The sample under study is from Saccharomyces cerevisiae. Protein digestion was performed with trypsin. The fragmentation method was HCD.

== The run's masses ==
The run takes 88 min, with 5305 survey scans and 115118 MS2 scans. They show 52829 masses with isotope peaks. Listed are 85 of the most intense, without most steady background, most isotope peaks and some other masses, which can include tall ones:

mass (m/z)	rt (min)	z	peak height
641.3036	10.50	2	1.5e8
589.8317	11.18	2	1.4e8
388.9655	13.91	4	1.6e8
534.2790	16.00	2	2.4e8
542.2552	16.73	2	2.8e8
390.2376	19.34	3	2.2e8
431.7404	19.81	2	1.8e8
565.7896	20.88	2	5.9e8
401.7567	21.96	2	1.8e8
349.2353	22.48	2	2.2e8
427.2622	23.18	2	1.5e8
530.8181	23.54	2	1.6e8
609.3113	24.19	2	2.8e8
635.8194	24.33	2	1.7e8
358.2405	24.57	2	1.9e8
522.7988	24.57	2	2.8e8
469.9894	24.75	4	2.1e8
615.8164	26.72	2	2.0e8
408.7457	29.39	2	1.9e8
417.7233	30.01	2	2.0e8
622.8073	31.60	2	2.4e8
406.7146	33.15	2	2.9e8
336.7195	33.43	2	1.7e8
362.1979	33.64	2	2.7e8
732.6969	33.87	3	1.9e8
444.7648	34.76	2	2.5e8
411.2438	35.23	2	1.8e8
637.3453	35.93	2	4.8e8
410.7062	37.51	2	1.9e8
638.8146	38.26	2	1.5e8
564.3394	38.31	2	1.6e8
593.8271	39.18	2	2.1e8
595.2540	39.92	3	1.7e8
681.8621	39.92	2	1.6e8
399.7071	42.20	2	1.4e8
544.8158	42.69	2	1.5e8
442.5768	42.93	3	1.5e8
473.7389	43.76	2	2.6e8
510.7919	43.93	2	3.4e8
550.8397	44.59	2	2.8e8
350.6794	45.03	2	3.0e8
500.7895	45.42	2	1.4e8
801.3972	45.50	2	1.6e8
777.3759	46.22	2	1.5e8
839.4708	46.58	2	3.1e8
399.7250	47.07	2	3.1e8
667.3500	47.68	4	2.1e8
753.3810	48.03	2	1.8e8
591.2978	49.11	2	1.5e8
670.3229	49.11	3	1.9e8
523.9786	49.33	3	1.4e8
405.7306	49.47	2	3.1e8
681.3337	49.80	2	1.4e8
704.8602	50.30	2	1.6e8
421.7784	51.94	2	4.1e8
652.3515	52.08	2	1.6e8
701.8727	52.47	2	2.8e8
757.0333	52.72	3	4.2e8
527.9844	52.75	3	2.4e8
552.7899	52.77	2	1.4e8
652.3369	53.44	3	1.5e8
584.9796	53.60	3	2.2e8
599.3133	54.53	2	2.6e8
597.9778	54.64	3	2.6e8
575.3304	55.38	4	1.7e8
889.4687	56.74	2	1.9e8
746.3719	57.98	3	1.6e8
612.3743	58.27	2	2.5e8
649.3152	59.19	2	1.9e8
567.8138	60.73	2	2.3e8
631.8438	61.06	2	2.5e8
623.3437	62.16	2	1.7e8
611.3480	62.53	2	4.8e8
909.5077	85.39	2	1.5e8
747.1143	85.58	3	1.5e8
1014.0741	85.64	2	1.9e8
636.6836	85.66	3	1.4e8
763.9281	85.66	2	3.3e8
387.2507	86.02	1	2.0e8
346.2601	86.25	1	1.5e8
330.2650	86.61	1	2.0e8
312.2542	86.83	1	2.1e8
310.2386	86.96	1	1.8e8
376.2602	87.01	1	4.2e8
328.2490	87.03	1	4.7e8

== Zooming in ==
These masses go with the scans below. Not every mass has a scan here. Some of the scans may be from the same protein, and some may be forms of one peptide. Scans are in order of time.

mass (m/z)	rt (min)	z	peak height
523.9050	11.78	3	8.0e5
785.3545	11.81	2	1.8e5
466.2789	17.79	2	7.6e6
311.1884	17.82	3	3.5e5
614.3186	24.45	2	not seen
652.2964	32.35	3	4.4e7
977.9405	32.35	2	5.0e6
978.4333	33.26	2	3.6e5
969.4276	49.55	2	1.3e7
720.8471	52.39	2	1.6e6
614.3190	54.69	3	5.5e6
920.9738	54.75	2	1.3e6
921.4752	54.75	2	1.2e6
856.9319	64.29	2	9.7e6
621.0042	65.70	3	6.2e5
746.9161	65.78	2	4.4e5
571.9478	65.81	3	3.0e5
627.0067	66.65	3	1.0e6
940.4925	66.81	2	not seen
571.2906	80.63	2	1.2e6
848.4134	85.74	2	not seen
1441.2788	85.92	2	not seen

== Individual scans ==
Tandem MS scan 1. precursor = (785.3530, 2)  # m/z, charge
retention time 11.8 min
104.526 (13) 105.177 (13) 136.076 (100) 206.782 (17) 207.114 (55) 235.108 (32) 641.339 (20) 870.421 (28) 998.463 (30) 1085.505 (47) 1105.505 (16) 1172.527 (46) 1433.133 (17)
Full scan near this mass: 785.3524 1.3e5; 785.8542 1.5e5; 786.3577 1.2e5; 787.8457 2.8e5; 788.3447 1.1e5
Sequence: AYYSSGANDEVTHR (0.90)
Protein: L-lactate dehydrogenase (cytochrome) (CYB2, P00175)
Marked peaks: 641.339: y5, 870.421: y7, 998.463: y9, 1085.505: y10, 1172.527: y11, 235.108: b2, 207.114: a2, 136.076: Imm-Y

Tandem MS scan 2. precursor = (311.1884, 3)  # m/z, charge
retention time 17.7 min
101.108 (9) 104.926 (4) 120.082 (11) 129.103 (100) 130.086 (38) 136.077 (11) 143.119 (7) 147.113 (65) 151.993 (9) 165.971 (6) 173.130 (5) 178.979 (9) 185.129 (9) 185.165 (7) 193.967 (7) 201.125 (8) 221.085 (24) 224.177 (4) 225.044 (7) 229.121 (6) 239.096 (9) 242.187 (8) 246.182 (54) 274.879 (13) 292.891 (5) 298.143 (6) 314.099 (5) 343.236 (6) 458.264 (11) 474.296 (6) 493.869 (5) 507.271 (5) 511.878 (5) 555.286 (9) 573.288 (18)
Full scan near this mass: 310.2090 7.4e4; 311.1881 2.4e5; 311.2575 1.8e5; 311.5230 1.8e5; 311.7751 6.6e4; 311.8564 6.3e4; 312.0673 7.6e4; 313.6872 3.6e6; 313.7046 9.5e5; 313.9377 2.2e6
Sequence: KITDDLVK (0.99)
Protein: L-lactate dehydrogenase (cytochrome) (CYB2, P00175)
Marked peaks: 147.113: y1, 246.182: y2, 474.296: y4, 242.187: b2, 343.236: b3, 458.264: b4, 573.288: b5, 129.103: y1-H2O, 130.086: y1-NH3, 224.177: b2-H2O, 555.286: b5-H2O, 101.108: a1, 201.125: internal DL-CO, 229.121: internal DL

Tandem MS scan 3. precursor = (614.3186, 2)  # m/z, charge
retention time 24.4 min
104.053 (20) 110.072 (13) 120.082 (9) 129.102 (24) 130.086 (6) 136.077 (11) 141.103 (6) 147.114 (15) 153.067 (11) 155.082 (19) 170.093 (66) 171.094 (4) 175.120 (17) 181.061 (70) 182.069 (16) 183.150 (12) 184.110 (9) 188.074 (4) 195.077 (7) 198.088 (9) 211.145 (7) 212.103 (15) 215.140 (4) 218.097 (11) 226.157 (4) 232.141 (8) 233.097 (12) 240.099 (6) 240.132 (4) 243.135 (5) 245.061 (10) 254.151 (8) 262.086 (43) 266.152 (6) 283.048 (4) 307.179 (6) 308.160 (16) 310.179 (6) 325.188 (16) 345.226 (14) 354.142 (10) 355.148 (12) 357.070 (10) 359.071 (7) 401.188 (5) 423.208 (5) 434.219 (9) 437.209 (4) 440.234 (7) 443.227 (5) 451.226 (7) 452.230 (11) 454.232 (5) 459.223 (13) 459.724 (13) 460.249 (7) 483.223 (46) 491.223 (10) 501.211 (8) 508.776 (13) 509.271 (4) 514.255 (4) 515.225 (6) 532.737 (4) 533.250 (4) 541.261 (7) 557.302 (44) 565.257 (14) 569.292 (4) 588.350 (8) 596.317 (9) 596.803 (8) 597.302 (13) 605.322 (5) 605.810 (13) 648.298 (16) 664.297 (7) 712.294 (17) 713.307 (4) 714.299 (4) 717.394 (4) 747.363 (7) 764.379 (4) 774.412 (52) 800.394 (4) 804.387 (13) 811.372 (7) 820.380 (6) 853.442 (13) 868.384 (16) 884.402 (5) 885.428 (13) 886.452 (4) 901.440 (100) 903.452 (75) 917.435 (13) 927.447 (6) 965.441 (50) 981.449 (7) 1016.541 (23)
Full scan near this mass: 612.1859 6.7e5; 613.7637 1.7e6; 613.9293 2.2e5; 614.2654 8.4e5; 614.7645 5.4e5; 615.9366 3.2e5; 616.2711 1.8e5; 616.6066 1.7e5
Sequence: NPLEGEKDVAR (0.90)
Protein: L-lactate dehydrogenase (cytochrome) (CYB2, P00175)
Marked peaks: 175.120: y1, 345.226: y3, 460.249: y4, 588.350: y5, 717.394: y6, 774.412: y7, 903.452: y8, 452.230: y8^2, 1016.541: y9, 508.776: y9^2, 557.302: y10^2, 212.103: b2, 325.188: b3, 454.232: b4, 443.227: y4-NH3, 195.077: b2-NH3, 307.179: b3-H2O, 308.160: b3-NH3, 437.209: b4-NH3, 184.110: a2, 605.322: parent-H2O^2, 605.810: parent-NH3^2

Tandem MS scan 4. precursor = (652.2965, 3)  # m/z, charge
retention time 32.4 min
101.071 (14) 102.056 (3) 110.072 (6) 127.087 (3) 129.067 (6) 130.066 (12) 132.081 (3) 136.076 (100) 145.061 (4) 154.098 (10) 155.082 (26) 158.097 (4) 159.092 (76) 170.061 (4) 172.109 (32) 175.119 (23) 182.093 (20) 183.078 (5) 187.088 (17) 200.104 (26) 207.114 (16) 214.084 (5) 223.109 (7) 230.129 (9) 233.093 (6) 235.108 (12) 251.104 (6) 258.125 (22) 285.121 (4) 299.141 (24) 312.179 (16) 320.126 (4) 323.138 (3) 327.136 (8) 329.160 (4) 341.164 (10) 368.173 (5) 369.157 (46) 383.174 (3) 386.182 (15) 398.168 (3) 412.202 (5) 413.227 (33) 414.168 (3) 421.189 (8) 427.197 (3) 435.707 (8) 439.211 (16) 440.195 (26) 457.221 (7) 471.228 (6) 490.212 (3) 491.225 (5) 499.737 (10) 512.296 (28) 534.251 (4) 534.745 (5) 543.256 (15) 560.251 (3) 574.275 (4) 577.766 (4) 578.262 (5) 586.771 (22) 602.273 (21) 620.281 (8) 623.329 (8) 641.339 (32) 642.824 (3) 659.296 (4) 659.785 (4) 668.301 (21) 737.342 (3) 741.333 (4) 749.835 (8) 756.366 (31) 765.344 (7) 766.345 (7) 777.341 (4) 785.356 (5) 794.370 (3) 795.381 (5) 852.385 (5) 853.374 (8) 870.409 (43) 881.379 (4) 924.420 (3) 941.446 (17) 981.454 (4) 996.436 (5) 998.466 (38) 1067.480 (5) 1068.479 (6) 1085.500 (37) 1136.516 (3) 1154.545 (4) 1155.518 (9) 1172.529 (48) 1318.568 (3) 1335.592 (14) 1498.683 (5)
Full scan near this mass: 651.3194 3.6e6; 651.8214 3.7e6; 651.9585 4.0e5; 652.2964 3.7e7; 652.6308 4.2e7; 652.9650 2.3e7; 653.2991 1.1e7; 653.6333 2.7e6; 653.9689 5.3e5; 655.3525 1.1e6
Against scan 1, the neutral mass is about 385.18 Da heavier. Recurring here: scan 1's y5, y7, y9, y10 and y11. Moved by the same mass: that scan's b2 to 620.281 (b5 here).
Sequence: QAWAYYSSGANDEVTHR (0.99)
Protein: L-lactate dehydrogenase (cytochrome) (CYB2, P00175)
Marked peaks: 175.119: y1, 312.179: y2, 413.227: y3, 207.114: y3^2, 512.296: y4, 641.339: y5, 756.366: y6, 870.409: y7, 435.707: y7^2, 941.446: y8, 471.228: y8^2, 998.466: y9, 499.737: y9^2, 1085.500: y10, 543.256: y10^2, 1172.529: y11, 586.771: y11^2, 1335.592: y12, 668.301: y12^2, 749.835: y13^2, 785.356: y14^2, 200.104: b2, 386.182: b3, 457.221: b4, 620.281: b5, 623.329: y5-H2O, 853.374: y7-NH3, 427.197: y7-NH3^2, 924.420: y8-NH3, 491.225: y9-NH3^2, 1067.480: y10-H2O, 1068.479: y10-NH3, 534.251: y10-H2O^2, 534.745: y10-NH3^2, 1155.518: y11-NH3, 577.766: y11-H2O^2, 578.262: y11-NH3^2, 1318.568: y12-NH3, 659.296: y12-H2O^2, 659.785: y12-NH3^2, 182.093: b2-H2O, 183.078: b2-NH3, 368.173: b3-H2O, 369.157: b3-NH3, 439.211: b4-H2O, 440.195: b4-NH3, 602.273: b5-H2O, 765.344: b6-H2O, 101.071: a1, 172.109: a2, 129.067: internal GA, 145.061: internal SG, 223.109: internal YS-CO, 230.129: internal AW-CO, 233.093: internal YS-H2O, 235.108: internal AY, 251.104: internal YS, 258.125: internal AW, 299.141: internal YY-CO, 327.136: internal YY, 329.160: internal AWA, 414.168: internal YYS, 421.189: internal WAY, 102.056: Imm-E, 110.072: Imm-H, 136.076: Imm-Y, 159.092: Imm-W

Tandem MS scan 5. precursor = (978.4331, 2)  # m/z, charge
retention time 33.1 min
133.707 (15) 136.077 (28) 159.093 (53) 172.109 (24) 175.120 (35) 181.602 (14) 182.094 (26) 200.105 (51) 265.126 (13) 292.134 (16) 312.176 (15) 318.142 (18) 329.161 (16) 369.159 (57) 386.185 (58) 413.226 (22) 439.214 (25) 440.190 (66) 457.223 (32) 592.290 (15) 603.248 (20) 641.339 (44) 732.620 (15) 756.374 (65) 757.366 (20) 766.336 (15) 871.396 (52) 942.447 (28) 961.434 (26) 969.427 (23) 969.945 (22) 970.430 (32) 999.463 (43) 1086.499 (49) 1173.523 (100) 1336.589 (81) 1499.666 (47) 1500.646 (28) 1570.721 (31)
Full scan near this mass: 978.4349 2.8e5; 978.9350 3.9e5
Compared with scan 4, the neutral mass is about 0.98 Da heavier. Shared peaks include scan 4's b2, b3, b4, y1, y2, y3, y5 and y6. Shifted by that mass: scan 4's y7 to 871.396, y8 to 942.447, y9 to 999.463, y10 to 1086.499, y11 to 1173.523.
Sequence: QAWAYYSSGAN(deam)DEVTHR (0.98)
Protein: L-lactate dehydrogenase (cytochrome) (CYB2, P00175)
Marked peaks: 175.120: y1, 312.176: y2, 413.226: y3, 641.339: y5, 756.374: y6, 871.396: y7, 942.447: y8, 999.463: y9, 1086.499: y10, 1173.523: y11, 1336.589: y12, 1499.666: y13, 1570.721: y14, 200.105: b2, 386.185: b3, 457.223: b4, 182.094: b2-H2O, 369.159: b3-NH3, 439.214: b4-H2O, 440.190: b4-NH3, 603.248: b5-NH3, 766.336: b6-NH3, 172.109: a2, 969.427: parent-H2O^2, 329.161: internal AWA, 136.077: Imm-Y, 159.093: Imm-W

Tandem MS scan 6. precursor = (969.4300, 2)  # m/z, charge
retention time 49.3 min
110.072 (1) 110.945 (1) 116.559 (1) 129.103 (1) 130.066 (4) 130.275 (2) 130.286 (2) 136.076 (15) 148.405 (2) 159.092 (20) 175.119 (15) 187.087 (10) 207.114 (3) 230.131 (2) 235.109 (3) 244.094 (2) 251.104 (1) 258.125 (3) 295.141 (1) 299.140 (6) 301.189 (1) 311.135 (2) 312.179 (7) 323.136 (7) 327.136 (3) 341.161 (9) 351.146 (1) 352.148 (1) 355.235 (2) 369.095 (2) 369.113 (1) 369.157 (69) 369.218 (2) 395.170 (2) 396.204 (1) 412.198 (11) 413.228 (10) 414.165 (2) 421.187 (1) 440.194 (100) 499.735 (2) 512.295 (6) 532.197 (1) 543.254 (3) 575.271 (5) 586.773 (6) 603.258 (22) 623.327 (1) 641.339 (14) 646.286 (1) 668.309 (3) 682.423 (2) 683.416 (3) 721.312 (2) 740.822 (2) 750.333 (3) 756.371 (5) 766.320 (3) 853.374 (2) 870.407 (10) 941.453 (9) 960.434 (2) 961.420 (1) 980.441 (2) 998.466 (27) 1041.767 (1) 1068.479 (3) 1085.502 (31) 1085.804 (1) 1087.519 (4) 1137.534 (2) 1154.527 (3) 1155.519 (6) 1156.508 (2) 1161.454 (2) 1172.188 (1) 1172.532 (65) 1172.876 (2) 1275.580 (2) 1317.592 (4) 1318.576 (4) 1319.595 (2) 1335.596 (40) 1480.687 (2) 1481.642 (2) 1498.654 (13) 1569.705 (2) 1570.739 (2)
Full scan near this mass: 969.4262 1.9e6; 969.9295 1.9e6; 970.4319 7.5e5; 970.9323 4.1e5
Relative to scan 4, the neutral mass is about 17.02 Da lighter. The peaks in common include that scan's y9, y9^2, y10, y10^2, y11, y11^2, y12 and y12^2. Shifted by that mass: that scan's b3 to 369.157, b4 to 440.194, b5 to 603.258.
Sequence: (pyro)-QAWAYYSSGANDEVTHR (0.99)
Protein: L-lactate dehydrogenase (cytochrome) (CYB2, P00175)
Marked peaks: 175.119: y1, 312.179: y2, 413.228: y3, 512.295: y4, 641.339: y5, 756.371: y6, 870.407: y7, 941.453: y8, 998.466: y9, 499.735: y9^2, 1085.502: y10, 543.254: y10^2, 1172.532: y11, 586.773: y11^2, 1335.596: y12, 668.309: y12^2, 1498.654: y13, 1569.705: y14, 369.157: b3, 440.194: b4, 603.258: b5, 766.320: b6, 396.204: y3-NH3, 623.327: y5-H2O, 853.374: y7-NH3, 1068.479: y10-NH3, 1154.527: y11-H2O, 1155.519: y11-NH3, 1317.592: y12-H2O, 1318.576: y12-NH3, 1481.642: y13-NH3, 740.822: y13-H2O^2, 351.146: b3-H2O, 341.161: a3, 412.198: a4, 960.434: parent-H2O^2, 207.114: internal AY-CO, 230.131: internal AW-CO, 235.109: internal AY, 251.104: internal YS, 258.125: internal AW, 299.140: internal YY-CO, 327.136: internal YY, 414.165: internal YYS, 421.187: internal WAY, 110.072: Imm-H, 136.076: Imm-Y, 159.092: Imm-W

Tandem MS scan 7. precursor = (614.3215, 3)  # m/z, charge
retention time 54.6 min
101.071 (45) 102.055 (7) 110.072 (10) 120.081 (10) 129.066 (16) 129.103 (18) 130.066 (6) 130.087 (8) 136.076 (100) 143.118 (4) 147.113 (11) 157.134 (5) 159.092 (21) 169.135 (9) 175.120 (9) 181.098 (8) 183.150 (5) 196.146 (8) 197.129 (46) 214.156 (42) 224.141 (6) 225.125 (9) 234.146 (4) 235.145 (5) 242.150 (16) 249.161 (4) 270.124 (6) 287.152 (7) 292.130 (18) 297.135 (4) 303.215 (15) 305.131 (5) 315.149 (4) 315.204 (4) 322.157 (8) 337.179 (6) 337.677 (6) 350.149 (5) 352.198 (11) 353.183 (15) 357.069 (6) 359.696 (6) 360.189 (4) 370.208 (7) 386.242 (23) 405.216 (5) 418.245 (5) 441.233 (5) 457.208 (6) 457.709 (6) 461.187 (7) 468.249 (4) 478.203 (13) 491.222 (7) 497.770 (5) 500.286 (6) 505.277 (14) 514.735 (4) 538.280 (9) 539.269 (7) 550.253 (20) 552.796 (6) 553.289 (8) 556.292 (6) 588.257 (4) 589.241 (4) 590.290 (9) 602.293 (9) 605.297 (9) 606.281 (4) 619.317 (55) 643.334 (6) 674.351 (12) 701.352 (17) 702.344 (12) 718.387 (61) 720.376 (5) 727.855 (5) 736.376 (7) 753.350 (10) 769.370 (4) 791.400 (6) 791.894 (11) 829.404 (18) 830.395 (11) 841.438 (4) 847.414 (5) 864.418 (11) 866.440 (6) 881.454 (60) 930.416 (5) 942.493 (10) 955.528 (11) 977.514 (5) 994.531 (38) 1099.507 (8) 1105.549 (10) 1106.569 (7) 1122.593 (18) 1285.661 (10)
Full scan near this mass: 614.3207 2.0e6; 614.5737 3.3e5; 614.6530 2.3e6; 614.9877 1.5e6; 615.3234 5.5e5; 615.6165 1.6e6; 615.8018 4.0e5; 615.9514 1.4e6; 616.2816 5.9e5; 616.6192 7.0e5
Sequence: QIQWYQLYVNSDRK (0.99)
Protein: L-lactate dehydrogenase (cytochrome) (CYB2, P00175)
Marked peaks: 147.113: y1, 303.215: y2, 418.245: y3, 505.277: y4, 619.317: y5, 718.387: y6, 359.696: y6^2, 881.454: y7, 441.233: y7^2, 994.531: y8, 497.770: y8^2, 1122.593: y9, 1285.661: y10, 643.334: y10^2, 736.376: y11^2, 242.150: b2, 370.208: b3, 556.292: b4, 847.414: b6, 129.103: y1-H2O, 130.087: y1-NH3, 602.293: y5-NH3, 864.418: y7-NH3, 977.514: y8-NH3, 552.796: y9-H2O^2, 553.289: y9-NH3^2, 727.855: y11-NH3^2, 791.400: y12-H2O^2, 791.894: y12-NH3^2, 224.141: b2-H2O, 225.125: b2-NH3, 352.198: b3-H2O, 353.183: b3-NH3, 538.280: b4-H2O, 539.269: b4-NH3, 701.352: b5-H2O, 829.404: b6-H2O, 830.395: b6-NH3, 942.493: b7-H2O, 1105.549: b8-H2O, 101.071: a1, 214.156: a2, 287.152: internal QW-CO, 292.130: internal YQ, 315.149: internal QW, 322.157: internal WY-CO, 350.149: internal WY, 405.216: internal YQL, 136.076: Imm-Y, 159.092: Imm-W

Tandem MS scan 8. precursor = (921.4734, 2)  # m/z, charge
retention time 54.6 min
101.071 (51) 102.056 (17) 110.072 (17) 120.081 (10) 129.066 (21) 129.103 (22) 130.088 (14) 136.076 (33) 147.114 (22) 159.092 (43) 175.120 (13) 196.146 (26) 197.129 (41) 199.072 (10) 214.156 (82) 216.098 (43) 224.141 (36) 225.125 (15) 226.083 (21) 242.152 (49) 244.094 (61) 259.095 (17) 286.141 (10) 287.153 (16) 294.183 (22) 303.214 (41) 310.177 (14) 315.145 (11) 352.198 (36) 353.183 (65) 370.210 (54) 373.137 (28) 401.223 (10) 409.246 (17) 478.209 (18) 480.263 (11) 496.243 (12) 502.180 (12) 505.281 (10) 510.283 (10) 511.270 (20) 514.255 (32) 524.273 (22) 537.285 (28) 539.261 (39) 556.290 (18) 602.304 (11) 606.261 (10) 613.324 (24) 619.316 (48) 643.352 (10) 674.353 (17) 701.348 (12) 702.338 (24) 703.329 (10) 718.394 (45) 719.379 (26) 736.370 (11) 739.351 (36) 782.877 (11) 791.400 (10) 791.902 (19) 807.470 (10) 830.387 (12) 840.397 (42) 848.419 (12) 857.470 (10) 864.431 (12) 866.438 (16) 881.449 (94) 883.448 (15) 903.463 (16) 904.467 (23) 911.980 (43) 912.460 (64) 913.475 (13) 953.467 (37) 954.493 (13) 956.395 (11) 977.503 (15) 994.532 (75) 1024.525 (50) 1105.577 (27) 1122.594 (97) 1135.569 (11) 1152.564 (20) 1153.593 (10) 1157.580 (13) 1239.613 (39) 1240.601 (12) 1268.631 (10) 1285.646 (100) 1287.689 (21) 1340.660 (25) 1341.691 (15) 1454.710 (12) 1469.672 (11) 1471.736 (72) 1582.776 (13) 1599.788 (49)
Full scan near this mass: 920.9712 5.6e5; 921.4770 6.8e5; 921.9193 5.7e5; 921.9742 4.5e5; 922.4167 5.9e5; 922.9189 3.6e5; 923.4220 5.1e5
Sequence: QIQWYQLYVNSDRK as its M+1 isotope (0.99)
Protein: L-lactate dehydrogenase (cytochrome) (CYB2, P00175)
Marked peaks: 147.114: y1, 303.214: y2, 505.281: y4, 619.316: y5, 718.394: y6, 881.449: y7, 994.532: y8, 1122.594: y9, 1285.646: y10, 1471.736: y11, 736.370: y11^2, 1599.788: y12, 242.152: b2, 370.210: b3, 556.290: b4, 129.103: y1-H2O, 130.088: y1-NH3, 864.431: y7-NH3, 977.503: y8-NH3, 1105.577: y9-NH3, 1268.631: y10-NH3, 1454.710: y11-NH3, 1582.776: y12-NH3, 791.400: y12-H2O^2, 848.419: y13-NH3^2, 224.141: b2-H2O, 225.125: b2-NH3, 352.198: b3-H2O, 353.183: b3-NH3, 539.261: b4-NH3, 701.348: b5-H2O, 830.387: b6-NH3, 101.071: a1, 214.156: a2, 911.980: parent-H2O^2, 912.460: parent-NH3^2, 287.153: internal QW-CO, 315.145: internal QW, 478.209: internal QWY, 136.076: Imm-Y, 159.092: Imm-W, 791.902: y12-H2O^2 13C

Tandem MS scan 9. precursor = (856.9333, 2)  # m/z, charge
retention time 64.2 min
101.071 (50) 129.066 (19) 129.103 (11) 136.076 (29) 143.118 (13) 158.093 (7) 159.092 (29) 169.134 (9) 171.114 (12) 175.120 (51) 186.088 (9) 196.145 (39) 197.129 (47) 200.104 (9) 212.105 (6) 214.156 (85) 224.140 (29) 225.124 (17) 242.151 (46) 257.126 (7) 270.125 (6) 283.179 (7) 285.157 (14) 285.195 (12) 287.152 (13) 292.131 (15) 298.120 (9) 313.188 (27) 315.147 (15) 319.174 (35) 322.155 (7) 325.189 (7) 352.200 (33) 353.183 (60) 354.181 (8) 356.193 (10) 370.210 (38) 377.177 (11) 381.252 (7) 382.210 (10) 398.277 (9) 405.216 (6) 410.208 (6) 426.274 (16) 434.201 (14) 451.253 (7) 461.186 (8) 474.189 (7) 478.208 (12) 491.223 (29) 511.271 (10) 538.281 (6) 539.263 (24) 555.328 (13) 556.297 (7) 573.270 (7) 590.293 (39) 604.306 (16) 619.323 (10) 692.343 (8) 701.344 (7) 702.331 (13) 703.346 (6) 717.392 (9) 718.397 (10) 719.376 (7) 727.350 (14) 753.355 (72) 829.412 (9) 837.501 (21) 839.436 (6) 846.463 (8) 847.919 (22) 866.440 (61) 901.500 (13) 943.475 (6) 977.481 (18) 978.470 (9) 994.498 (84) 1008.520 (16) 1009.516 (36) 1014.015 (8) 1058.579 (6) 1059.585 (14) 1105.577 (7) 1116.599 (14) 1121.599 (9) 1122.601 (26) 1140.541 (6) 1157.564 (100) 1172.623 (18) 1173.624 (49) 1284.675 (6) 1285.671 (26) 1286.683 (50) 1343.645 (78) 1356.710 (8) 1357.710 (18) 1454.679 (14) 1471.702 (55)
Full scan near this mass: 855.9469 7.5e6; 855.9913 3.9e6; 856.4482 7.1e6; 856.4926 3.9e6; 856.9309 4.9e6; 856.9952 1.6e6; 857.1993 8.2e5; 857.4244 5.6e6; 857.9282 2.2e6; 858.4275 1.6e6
Relative to scan 7, the neutral mass is about 128.09 Da lighter. The peaks in common include scan 7's b2 and b3. Moved by the same mass: scan 7's y2 to 175.120 (y1 here), y4 to 377.177 (y3 here), y5 to 491.223 (y4 here), y6 to 590.293 (y5 here), y7 to 753.355 (y6 here).
Sequence: QIQWYQLYVNSDR (0.90)
Protein: L-lactate dehydrogenase (cytochrome) (CYB2, P00175)
Marked peaks: 175.120: y1, 377.177: y3, 491.223: y4, 590.293: y5, 753.355: y6, 866.440: y7, 994.498: y8, 1157.564: y9, 1343.645: y10, 1471.702: y11, 242.151: b2, 370.210: b3, 158.093: y1-NH3, 573.270: y5-NH3, 977.481: y8-NH3, 1140.541: y9-NH3, 1454.679: y11-NH3, 727.350: y11-H2O^2, 224.140: b2-H2O, 225.124: b2-NH3, 352.200: b3-H2O, 353.183: b3-NH3, 538.281: b4-H2O, 539.263: b4-NH3, 701.344: b5-H2O, 702.331: b5-NH3, 943.475: b7-NH3, 101.071: a1, 214.156: a2, 847.919: parent-H2O^2, 287.152: internal QW-CO, 292.131: internal YQ, 315.147: internal QW, 405.216: internal YQL, 478.208: internal QWY, 136.076: Imm-Y, 159.092: Imm-W

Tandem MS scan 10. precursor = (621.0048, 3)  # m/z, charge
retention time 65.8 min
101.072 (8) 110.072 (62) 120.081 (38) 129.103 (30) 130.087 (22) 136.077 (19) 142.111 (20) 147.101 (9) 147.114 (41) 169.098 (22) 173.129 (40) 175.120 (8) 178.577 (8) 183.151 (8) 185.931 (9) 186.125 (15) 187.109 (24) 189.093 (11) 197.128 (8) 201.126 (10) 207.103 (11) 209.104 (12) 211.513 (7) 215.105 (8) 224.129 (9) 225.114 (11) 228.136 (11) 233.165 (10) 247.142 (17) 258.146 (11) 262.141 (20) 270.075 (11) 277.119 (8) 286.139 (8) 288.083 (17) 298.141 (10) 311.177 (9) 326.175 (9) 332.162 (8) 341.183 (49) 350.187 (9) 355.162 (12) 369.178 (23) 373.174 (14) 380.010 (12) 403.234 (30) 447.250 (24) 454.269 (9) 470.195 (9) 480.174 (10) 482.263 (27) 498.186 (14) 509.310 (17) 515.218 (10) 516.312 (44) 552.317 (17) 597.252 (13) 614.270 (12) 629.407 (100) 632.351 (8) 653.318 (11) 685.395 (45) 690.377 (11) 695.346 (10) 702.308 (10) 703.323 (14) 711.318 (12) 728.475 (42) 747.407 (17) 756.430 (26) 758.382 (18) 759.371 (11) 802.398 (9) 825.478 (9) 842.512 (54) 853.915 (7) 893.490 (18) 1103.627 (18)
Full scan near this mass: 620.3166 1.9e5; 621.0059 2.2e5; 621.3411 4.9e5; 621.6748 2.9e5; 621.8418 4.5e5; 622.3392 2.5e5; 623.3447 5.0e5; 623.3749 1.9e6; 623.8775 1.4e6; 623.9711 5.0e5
Sequence: DVT(-h2o)AIFEPLHAPNVIDK (0.70) / DVTAIFE(-h2o)PLHAPNVIDK (0.05) / D(-h2o)VTAIFEPLHAPNVIDK (0.05)
The doubt is over which residue is modified.
Protein: L-lactate dehydrogenase (cytochrome) (CYB2, P00175)
Marked peaks (best match): 147.114: y1, 262.141: y2, 685.395: y6, 756.430: y7, 893.490: y8, 447.250: y8^2, 1103.627: y10, 552.317: y10^2, 690.377: y12^2, 215.105: b2, 298.141: b3, 369.178: b4, 482.263: b5, 758.382: b7, 129.103: y1-H2O, 130.087: y1-NH3, 187.109: a2, 341.183: a4, 454.269: a5, 110.072: Imm-H, 120.081: Imm-F

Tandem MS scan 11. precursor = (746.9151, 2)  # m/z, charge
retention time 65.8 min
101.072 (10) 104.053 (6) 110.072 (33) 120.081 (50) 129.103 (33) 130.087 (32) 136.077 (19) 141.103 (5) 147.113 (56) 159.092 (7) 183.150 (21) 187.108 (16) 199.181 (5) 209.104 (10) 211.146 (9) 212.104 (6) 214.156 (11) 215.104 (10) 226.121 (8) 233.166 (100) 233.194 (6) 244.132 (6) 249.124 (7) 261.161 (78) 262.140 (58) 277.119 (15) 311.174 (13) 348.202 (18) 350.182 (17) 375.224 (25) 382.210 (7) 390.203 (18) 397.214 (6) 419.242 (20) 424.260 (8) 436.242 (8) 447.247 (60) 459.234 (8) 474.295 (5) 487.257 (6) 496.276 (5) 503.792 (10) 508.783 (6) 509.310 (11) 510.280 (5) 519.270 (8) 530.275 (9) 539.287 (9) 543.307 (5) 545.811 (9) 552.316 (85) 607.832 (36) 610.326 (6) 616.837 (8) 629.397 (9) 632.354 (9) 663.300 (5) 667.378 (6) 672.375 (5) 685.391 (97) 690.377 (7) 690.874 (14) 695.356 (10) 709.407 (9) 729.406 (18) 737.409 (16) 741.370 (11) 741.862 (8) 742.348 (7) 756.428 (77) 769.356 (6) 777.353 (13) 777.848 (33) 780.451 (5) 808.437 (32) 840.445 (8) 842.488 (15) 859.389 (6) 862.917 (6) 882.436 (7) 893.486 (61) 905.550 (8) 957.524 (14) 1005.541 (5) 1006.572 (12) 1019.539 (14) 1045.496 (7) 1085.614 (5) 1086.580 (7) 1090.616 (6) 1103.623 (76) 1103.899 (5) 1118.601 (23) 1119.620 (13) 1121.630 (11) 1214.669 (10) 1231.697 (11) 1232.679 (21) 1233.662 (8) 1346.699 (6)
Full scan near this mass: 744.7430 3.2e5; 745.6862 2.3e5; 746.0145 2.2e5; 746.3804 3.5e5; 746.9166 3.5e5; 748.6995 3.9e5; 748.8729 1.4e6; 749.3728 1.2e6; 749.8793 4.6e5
Sequence: IFEPLHAPNVIDK (0.99)
Protein: L-lactate dehydrogenase (cytochrome) (CYB2, P00175)
Marked peaks: 147.113: y1, 262.140: y2, 375.224: y3, 474.295: y4, 685.391: y6, 756.428: y7, 893.486: y8, 447.247: y8^2, 1006.572: y9, 503.792: y9^2, 1103.623: y10, 552.316: y10^2, 1232.679: y11, 616.837: y11^2, 690.377: y12^2, 261.161: b2, 390.203: b3, 487.257: b4, 737.409: b6, 808.437: b7, 1019.539: b9, 1118.601: b10, 1231.697: b11, 129.103: y1-H2O, 130.087: y1-NH3, 244.132: y2-H2O, 667.378: y6-H2O, 1085.614: y10-H2O, 543.307: y10-H2O^2, 1214.669: b11-NH3, 607.832: b11-NH3^2, 233.166: a2, 709.407: a6, 1090.616: a10, 183.150: internal PL-CO, 209.104: internal HA, 211.146: internal PL, 212.104: internal PN, 249.124: internal FE-CO, 277.119: internal FE, 311.174: internal PNV, 348.202: internal PLH, 382.210: internal APNV, 419.242: internal PLHA, 424.260: internal PNVI, 539.287: internal PNVID, 110.072: Imm-H, 120.081: Imm-F

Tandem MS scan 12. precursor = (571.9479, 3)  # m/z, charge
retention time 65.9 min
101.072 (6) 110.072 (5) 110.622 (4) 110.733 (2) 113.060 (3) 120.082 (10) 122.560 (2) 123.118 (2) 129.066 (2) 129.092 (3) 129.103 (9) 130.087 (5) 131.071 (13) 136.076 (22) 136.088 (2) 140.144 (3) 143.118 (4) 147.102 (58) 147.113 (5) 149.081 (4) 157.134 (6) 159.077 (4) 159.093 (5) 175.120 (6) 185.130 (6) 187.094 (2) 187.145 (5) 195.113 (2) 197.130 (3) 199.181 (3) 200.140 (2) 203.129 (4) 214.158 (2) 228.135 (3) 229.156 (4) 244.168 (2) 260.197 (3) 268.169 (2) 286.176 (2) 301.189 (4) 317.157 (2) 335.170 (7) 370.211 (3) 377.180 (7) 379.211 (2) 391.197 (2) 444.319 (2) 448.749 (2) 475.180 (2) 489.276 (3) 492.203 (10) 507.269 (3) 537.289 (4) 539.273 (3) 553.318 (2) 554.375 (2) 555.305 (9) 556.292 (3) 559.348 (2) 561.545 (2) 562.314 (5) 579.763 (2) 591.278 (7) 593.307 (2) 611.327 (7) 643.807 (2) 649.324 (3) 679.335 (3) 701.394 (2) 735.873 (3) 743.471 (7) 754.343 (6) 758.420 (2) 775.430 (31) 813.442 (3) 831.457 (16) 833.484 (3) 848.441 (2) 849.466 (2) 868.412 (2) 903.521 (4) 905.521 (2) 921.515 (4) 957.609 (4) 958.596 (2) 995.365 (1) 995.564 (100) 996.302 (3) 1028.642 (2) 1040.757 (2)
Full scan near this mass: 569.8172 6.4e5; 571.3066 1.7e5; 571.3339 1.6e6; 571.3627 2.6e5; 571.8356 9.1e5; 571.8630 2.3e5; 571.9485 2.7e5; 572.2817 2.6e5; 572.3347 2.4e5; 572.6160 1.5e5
Relative to scan 9, the neutral mass is about 0.97 Da heavier. The peaks in common include scan 9's b3, y1 and y3. Shifted by that mass: that scan's y4 to 492.203, y5 to 591.278.
Sequence: QIQWYQLYVN(deam)SDR (0.85)
Protein: L-lactate dehydrogenase (cytochrome) (CYB2, P00175)
Marked peaks: 175.120: y1, 377.180: y3, 492.203: y4, 591.278: y5, 754.343: y6, 370.211: b3, 556.292: b4, 475.180: y4-NH3, 101.072: a1, 214.158: a2, 136.076: Imm-Y, 159.093: Imm-W

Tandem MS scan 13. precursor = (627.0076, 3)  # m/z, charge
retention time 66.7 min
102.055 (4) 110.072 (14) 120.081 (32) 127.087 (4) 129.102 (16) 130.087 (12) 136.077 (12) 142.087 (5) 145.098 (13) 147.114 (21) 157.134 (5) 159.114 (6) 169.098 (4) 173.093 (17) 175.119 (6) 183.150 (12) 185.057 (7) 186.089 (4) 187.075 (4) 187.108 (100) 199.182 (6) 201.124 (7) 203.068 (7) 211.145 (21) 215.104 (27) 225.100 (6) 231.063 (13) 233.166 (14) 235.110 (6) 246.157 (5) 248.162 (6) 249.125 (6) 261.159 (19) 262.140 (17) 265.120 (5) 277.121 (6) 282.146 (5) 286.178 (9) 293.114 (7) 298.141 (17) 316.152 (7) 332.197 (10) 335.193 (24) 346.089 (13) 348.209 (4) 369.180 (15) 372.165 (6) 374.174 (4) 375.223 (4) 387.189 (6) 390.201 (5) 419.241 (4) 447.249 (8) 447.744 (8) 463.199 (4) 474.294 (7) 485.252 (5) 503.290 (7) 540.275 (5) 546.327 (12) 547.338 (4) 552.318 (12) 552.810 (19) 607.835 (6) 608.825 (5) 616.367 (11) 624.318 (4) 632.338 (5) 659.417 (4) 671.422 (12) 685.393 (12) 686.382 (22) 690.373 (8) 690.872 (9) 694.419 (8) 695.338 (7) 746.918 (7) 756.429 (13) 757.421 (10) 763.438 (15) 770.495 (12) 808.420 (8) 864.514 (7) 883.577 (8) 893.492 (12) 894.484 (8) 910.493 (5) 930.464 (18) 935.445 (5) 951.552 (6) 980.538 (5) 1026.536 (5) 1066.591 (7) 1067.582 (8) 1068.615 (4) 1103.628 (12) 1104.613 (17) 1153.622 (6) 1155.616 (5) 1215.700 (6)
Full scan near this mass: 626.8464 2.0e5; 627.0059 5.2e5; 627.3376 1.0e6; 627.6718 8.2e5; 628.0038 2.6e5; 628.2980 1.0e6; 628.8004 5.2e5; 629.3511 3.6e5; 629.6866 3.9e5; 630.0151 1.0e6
Compared with scan 11, the neutral mass is about 386.19 Da heavier. The peaks in common include that scan's y4, y6, y7, y8, y8^2, y10, y10^2 and y12^2.
Sequence: DVTAIFEPLHAPNVIDK (0.99)
Protein: L-lactate dehydrogenase (cytochrome) (CYB2, P00175)
Marked peaks: 147.114: y1, 262.140: y2, 375.223: y3, 474.294: y4, 685.393: y6, 756.429: y7, 893.492: y8, 447.249: y8^2, 1103.628: y10, 552.318: y10^2, 690.373: y12^2, 746.918: y13^2, 215.104: b2, 316.152: b3, 387.189: b4, 129.102: y1-H2O, 130.087: y1-NH3, 607.835: y11-H2O^2, 298.141: b3-H2O, 369.180: b4-H2O, 187.108: a2, 286.178: internal TAI, 332.197: internal AIF, 374.174: internal FEP, 390.201: internal IFE, 419.241: internal PLHA, 102.055: Imm-E, 110.072: Imm-H, 120.081: Imm-F, 690.872: y12^2 13C

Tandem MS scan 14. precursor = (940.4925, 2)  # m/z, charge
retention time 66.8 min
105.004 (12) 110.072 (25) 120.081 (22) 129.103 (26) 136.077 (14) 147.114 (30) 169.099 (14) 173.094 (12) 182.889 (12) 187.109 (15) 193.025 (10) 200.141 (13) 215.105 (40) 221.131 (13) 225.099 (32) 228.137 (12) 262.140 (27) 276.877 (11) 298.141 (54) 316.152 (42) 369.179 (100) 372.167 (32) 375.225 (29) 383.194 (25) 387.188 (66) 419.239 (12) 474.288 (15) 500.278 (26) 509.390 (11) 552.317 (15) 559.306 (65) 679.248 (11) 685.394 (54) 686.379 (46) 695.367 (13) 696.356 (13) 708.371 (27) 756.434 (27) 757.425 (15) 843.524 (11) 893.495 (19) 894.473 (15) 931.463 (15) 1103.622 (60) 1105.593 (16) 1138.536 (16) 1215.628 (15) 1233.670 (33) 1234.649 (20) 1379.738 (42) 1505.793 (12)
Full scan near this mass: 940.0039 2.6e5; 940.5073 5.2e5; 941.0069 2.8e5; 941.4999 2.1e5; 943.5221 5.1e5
Sequence: DVTAIFEPLHAPNVIDK as its M+1 isotope (0.75)
Protein: L-lactate dehydrogenase (cytochrome) (CYB2, P00175), if the peptide is right
Marked peaks: 147.114: y1, 262.140: y2, 375.225: y3, 474.288: y4, 685.394: y6, 756.434: y7, 893.495: y8, 1103.622: y10, 552.317: y10^2, 1379.738: y12, 215.105: b2, 316.152: b3, 387.188: b4, 500.278: b5, 129.103: y1-H2O, 1215.628: y11-NH3, 298.141: b3-H2O, 369.179: b4-H2O, 187.109: a2, 169.099: internal AP, 173.094: internal TA, 419.239: internal PLHA, 110.072: Imm-H, 120.081: Imm-F

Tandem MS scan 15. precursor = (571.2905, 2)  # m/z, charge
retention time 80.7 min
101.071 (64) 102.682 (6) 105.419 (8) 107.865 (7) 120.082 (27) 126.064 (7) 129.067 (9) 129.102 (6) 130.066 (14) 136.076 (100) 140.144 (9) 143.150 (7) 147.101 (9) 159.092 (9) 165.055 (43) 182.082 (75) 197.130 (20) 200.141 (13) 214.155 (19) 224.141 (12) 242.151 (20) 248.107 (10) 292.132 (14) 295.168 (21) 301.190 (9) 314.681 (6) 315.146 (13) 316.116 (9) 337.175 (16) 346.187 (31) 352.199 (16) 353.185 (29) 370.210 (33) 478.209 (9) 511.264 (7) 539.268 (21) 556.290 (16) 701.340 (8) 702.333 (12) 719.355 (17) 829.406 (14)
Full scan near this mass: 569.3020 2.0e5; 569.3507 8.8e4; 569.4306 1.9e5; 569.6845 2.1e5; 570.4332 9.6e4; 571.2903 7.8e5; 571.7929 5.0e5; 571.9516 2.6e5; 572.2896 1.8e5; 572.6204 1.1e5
Compared with scan 7, the neutral mass is about 699.38 Da lighter. Shared peaks include scan 7's b2, b3 and b4. Moved by the same mass: that scan's y7 to 182.082 (y1 here).
Sequence: QIQWYQLY (0.99)
Protein: L-lactate dehydrogenase (cytochrome) (CYB2, P00175)
Marked peaks: 182.082: y1, 295.168: y2, 242.151: b2, 370.210: b3, 556.290: b4, 719.355: b5, 224.141: b2-H2O, 352.199: b3-H2O, 353.185: b3-NH3, 539.268: b4-NH3, 701.340: b5-H2O, 702.333: b5-NH3, 829.406: b6-H2O, 101.071: a1, 214.155: a2, 292.132: internal YQ, 315.146: internal QW, 478.209: internal QWY, 136.076: Imm-Y, 159.092: Imm-W

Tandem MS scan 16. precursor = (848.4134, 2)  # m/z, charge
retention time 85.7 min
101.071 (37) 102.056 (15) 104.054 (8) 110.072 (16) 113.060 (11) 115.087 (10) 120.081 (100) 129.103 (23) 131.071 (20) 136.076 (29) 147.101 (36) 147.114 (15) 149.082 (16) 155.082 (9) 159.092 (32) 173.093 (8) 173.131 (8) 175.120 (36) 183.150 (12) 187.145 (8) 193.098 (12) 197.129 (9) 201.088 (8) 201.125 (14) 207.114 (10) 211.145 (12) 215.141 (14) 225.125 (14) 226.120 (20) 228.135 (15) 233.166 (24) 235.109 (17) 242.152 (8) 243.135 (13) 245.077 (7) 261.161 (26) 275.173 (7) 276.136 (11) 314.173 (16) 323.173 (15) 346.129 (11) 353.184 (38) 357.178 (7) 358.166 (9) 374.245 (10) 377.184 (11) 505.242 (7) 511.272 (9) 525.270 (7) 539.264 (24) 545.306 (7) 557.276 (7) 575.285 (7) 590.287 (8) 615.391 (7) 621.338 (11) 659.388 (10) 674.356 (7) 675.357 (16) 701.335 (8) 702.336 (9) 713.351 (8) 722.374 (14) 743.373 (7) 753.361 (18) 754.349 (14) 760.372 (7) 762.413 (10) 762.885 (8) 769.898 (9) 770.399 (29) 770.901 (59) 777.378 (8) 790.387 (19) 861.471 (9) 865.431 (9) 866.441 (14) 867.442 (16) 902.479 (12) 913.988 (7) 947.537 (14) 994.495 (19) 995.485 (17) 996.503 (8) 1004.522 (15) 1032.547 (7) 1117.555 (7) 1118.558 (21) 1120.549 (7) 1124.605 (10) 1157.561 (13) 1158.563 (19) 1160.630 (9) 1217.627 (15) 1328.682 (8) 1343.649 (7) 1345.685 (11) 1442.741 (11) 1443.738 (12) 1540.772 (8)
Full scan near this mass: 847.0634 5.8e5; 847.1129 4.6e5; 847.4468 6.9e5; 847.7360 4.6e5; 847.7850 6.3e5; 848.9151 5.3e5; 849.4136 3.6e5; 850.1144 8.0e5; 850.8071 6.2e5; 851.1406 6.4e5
Relative to scan 9, this peptide measures about 17.04 Da lighter. Shared peaks include scan 9's y1, y3, y5, y6, y7, y8, y9 and y10.
Sequence: (pyro)-QIQWYQLYVNSDR (0.99)
Protein: L-lactate dehydrogenase (cytochrome) (CYB2, P00175)
Marked peaks: 175.120: y1, 377.184: y3, 590.287: y5, 753.361: y6, 866.441: y7, 994.495: y8, 1157.561: y9, 1343.649: y10, 225.125: b2, 353.184: b3, 539.264: b4, 702.336: b5, 207.114: b2-H2O, 197.129: a2, 511.272: a4, 101.071: Imm-Q, 136.076: Imm-Y, 159.092: Imm-W

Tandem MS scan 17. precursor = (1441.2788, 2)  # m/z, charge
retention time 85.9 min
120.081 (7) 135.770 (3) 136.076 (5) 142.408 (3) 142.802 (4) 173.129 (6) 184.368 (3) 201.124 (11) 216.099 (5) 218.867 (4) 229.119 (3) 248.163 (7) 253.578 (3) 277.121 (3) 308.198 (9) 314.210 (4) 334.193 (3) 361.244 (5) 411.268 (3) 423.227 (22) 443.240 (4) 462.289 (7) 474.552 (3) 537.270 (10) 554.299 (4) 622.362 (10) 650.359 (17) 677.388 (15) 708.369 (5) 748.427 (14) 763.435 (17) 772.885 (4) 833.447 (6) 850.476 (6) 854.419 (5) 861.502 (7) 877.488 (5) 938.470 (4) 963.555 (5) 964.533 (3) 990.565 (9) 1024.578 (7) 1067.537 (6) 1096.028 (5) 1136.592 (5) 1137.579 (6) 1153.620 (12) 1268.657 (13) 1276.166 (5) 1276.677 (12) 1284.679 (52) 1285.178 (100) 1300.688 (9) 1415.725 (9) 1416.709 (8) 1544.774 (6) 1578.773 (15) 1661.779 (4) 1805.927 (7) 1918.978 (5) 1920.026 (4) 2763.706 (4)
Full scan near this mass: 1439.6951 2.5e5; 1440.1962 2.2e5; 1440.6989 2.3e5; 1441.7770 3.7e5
Sequence: SLLPPLDNIINLYDFEYLASQTLTK (0.99)
Protein: L-lactate dehydrogenase (cytochrome) (CYB2, P00175)
Marked peaks: 248.163: y2, 361.244: y3, 462.289: y4, 677.388: y6, 748.427: y7, 861.502: y8, 1024.578: y9, 1153.620: y10, 1300.688: y11, 1415.725: y12, 708.369: y12^2, 1578.773: y13, 1805.927: y15, 1918.978: y16, 1284.679: y22^2, 201.124: b2, 314.210: b3, 411.268: b4, 850.476: b8, 963.555: b9, 1136.592: y10-NH3, 1276.166: y22-NH3^2, 833.447: b8-NH3, 173.129: a2, 216.099: internal SQ, 229.119: internal LD, 277.121: internal FE, 308.198: internal LPP, 423.227: internal PPLD, 537.270: internal PPLDN, 650.359: internal PPLDNI, 120.081: Imm-F, 136.076: Imm-Y, 1276.677: y22-NH3^2 13C, 1285.178: y22^2 13C

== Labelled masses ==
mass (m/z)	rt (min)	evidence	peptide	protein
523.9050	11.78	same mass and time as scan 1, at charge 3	AYYSSGANDEVTHR	CYB2
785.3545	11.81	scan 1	AYYSSGANDEVTHR	CYB2
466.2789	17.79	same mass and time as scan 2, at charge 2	KITDDLVK	CYB2
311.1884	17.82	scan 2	KITDDLVK	CYB2
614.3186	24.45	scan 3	NPLEGEKDVAR	CYB2
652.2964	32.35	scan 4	QAWAYYSSGANDEVTHR	CYB2
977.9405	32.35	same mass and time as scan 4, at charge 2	QAWAYYSSGANDEVTHR	CYB2
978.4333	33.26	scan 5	QAWAYYSSGAN(deam)DEVTHR	CYB2
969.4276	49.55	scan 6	(pyro)-QAWAYYSSGANDEVTHR	CYB2
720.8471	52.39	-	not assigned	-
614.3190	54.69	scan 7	QIQWYQLYVNSDRK	CYB2
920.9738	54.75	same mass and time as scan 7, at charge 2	QIQWYQLYVNSDRK	CYB2
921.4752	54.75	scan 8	QIQWYQLYVNSDRK as its M+1 isotope	CYB2
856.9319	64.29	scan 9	QIQWYQLYVNSDR	CYB2
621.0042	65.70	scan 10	DVT(-h2o)AIFEPLHAPNVIDK (site uncertain)	CYB2
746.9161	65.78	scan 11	IFEPLHAPNVIDK	CYB2
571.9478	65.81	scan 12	QIQWYQLYVN(deam)SDR	CYB2
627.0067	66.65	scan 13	DVTAIFEPLHAPNVIDK	CYB2
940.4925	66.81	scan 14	DVTAIFEPLHAPNVIDK as its M+1 isotope (uncertain)	CYB2, if the peptide is right
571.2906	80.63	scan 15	QIQWYQLY	CYB2
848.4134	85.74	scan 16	(pyro)-QIQWYQLYVNSDR	CYB2
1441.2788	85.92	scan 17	SLLPPLDNIINLYDFEYLASQTLTK	CYB2

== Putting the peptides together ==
- Scans 1, 2, 3, 4, 5, 6, 7, 8, 9, 10, 11, 12, 13, 15, 16 and 17: 10 peptides of L-lactate dehydrogenase (cytochrome) (CYB2, P00175). These scans cover residues 137-153, 194-235, 284-294 and 327-347 of its 591 residues. Scan 14 may belong here too.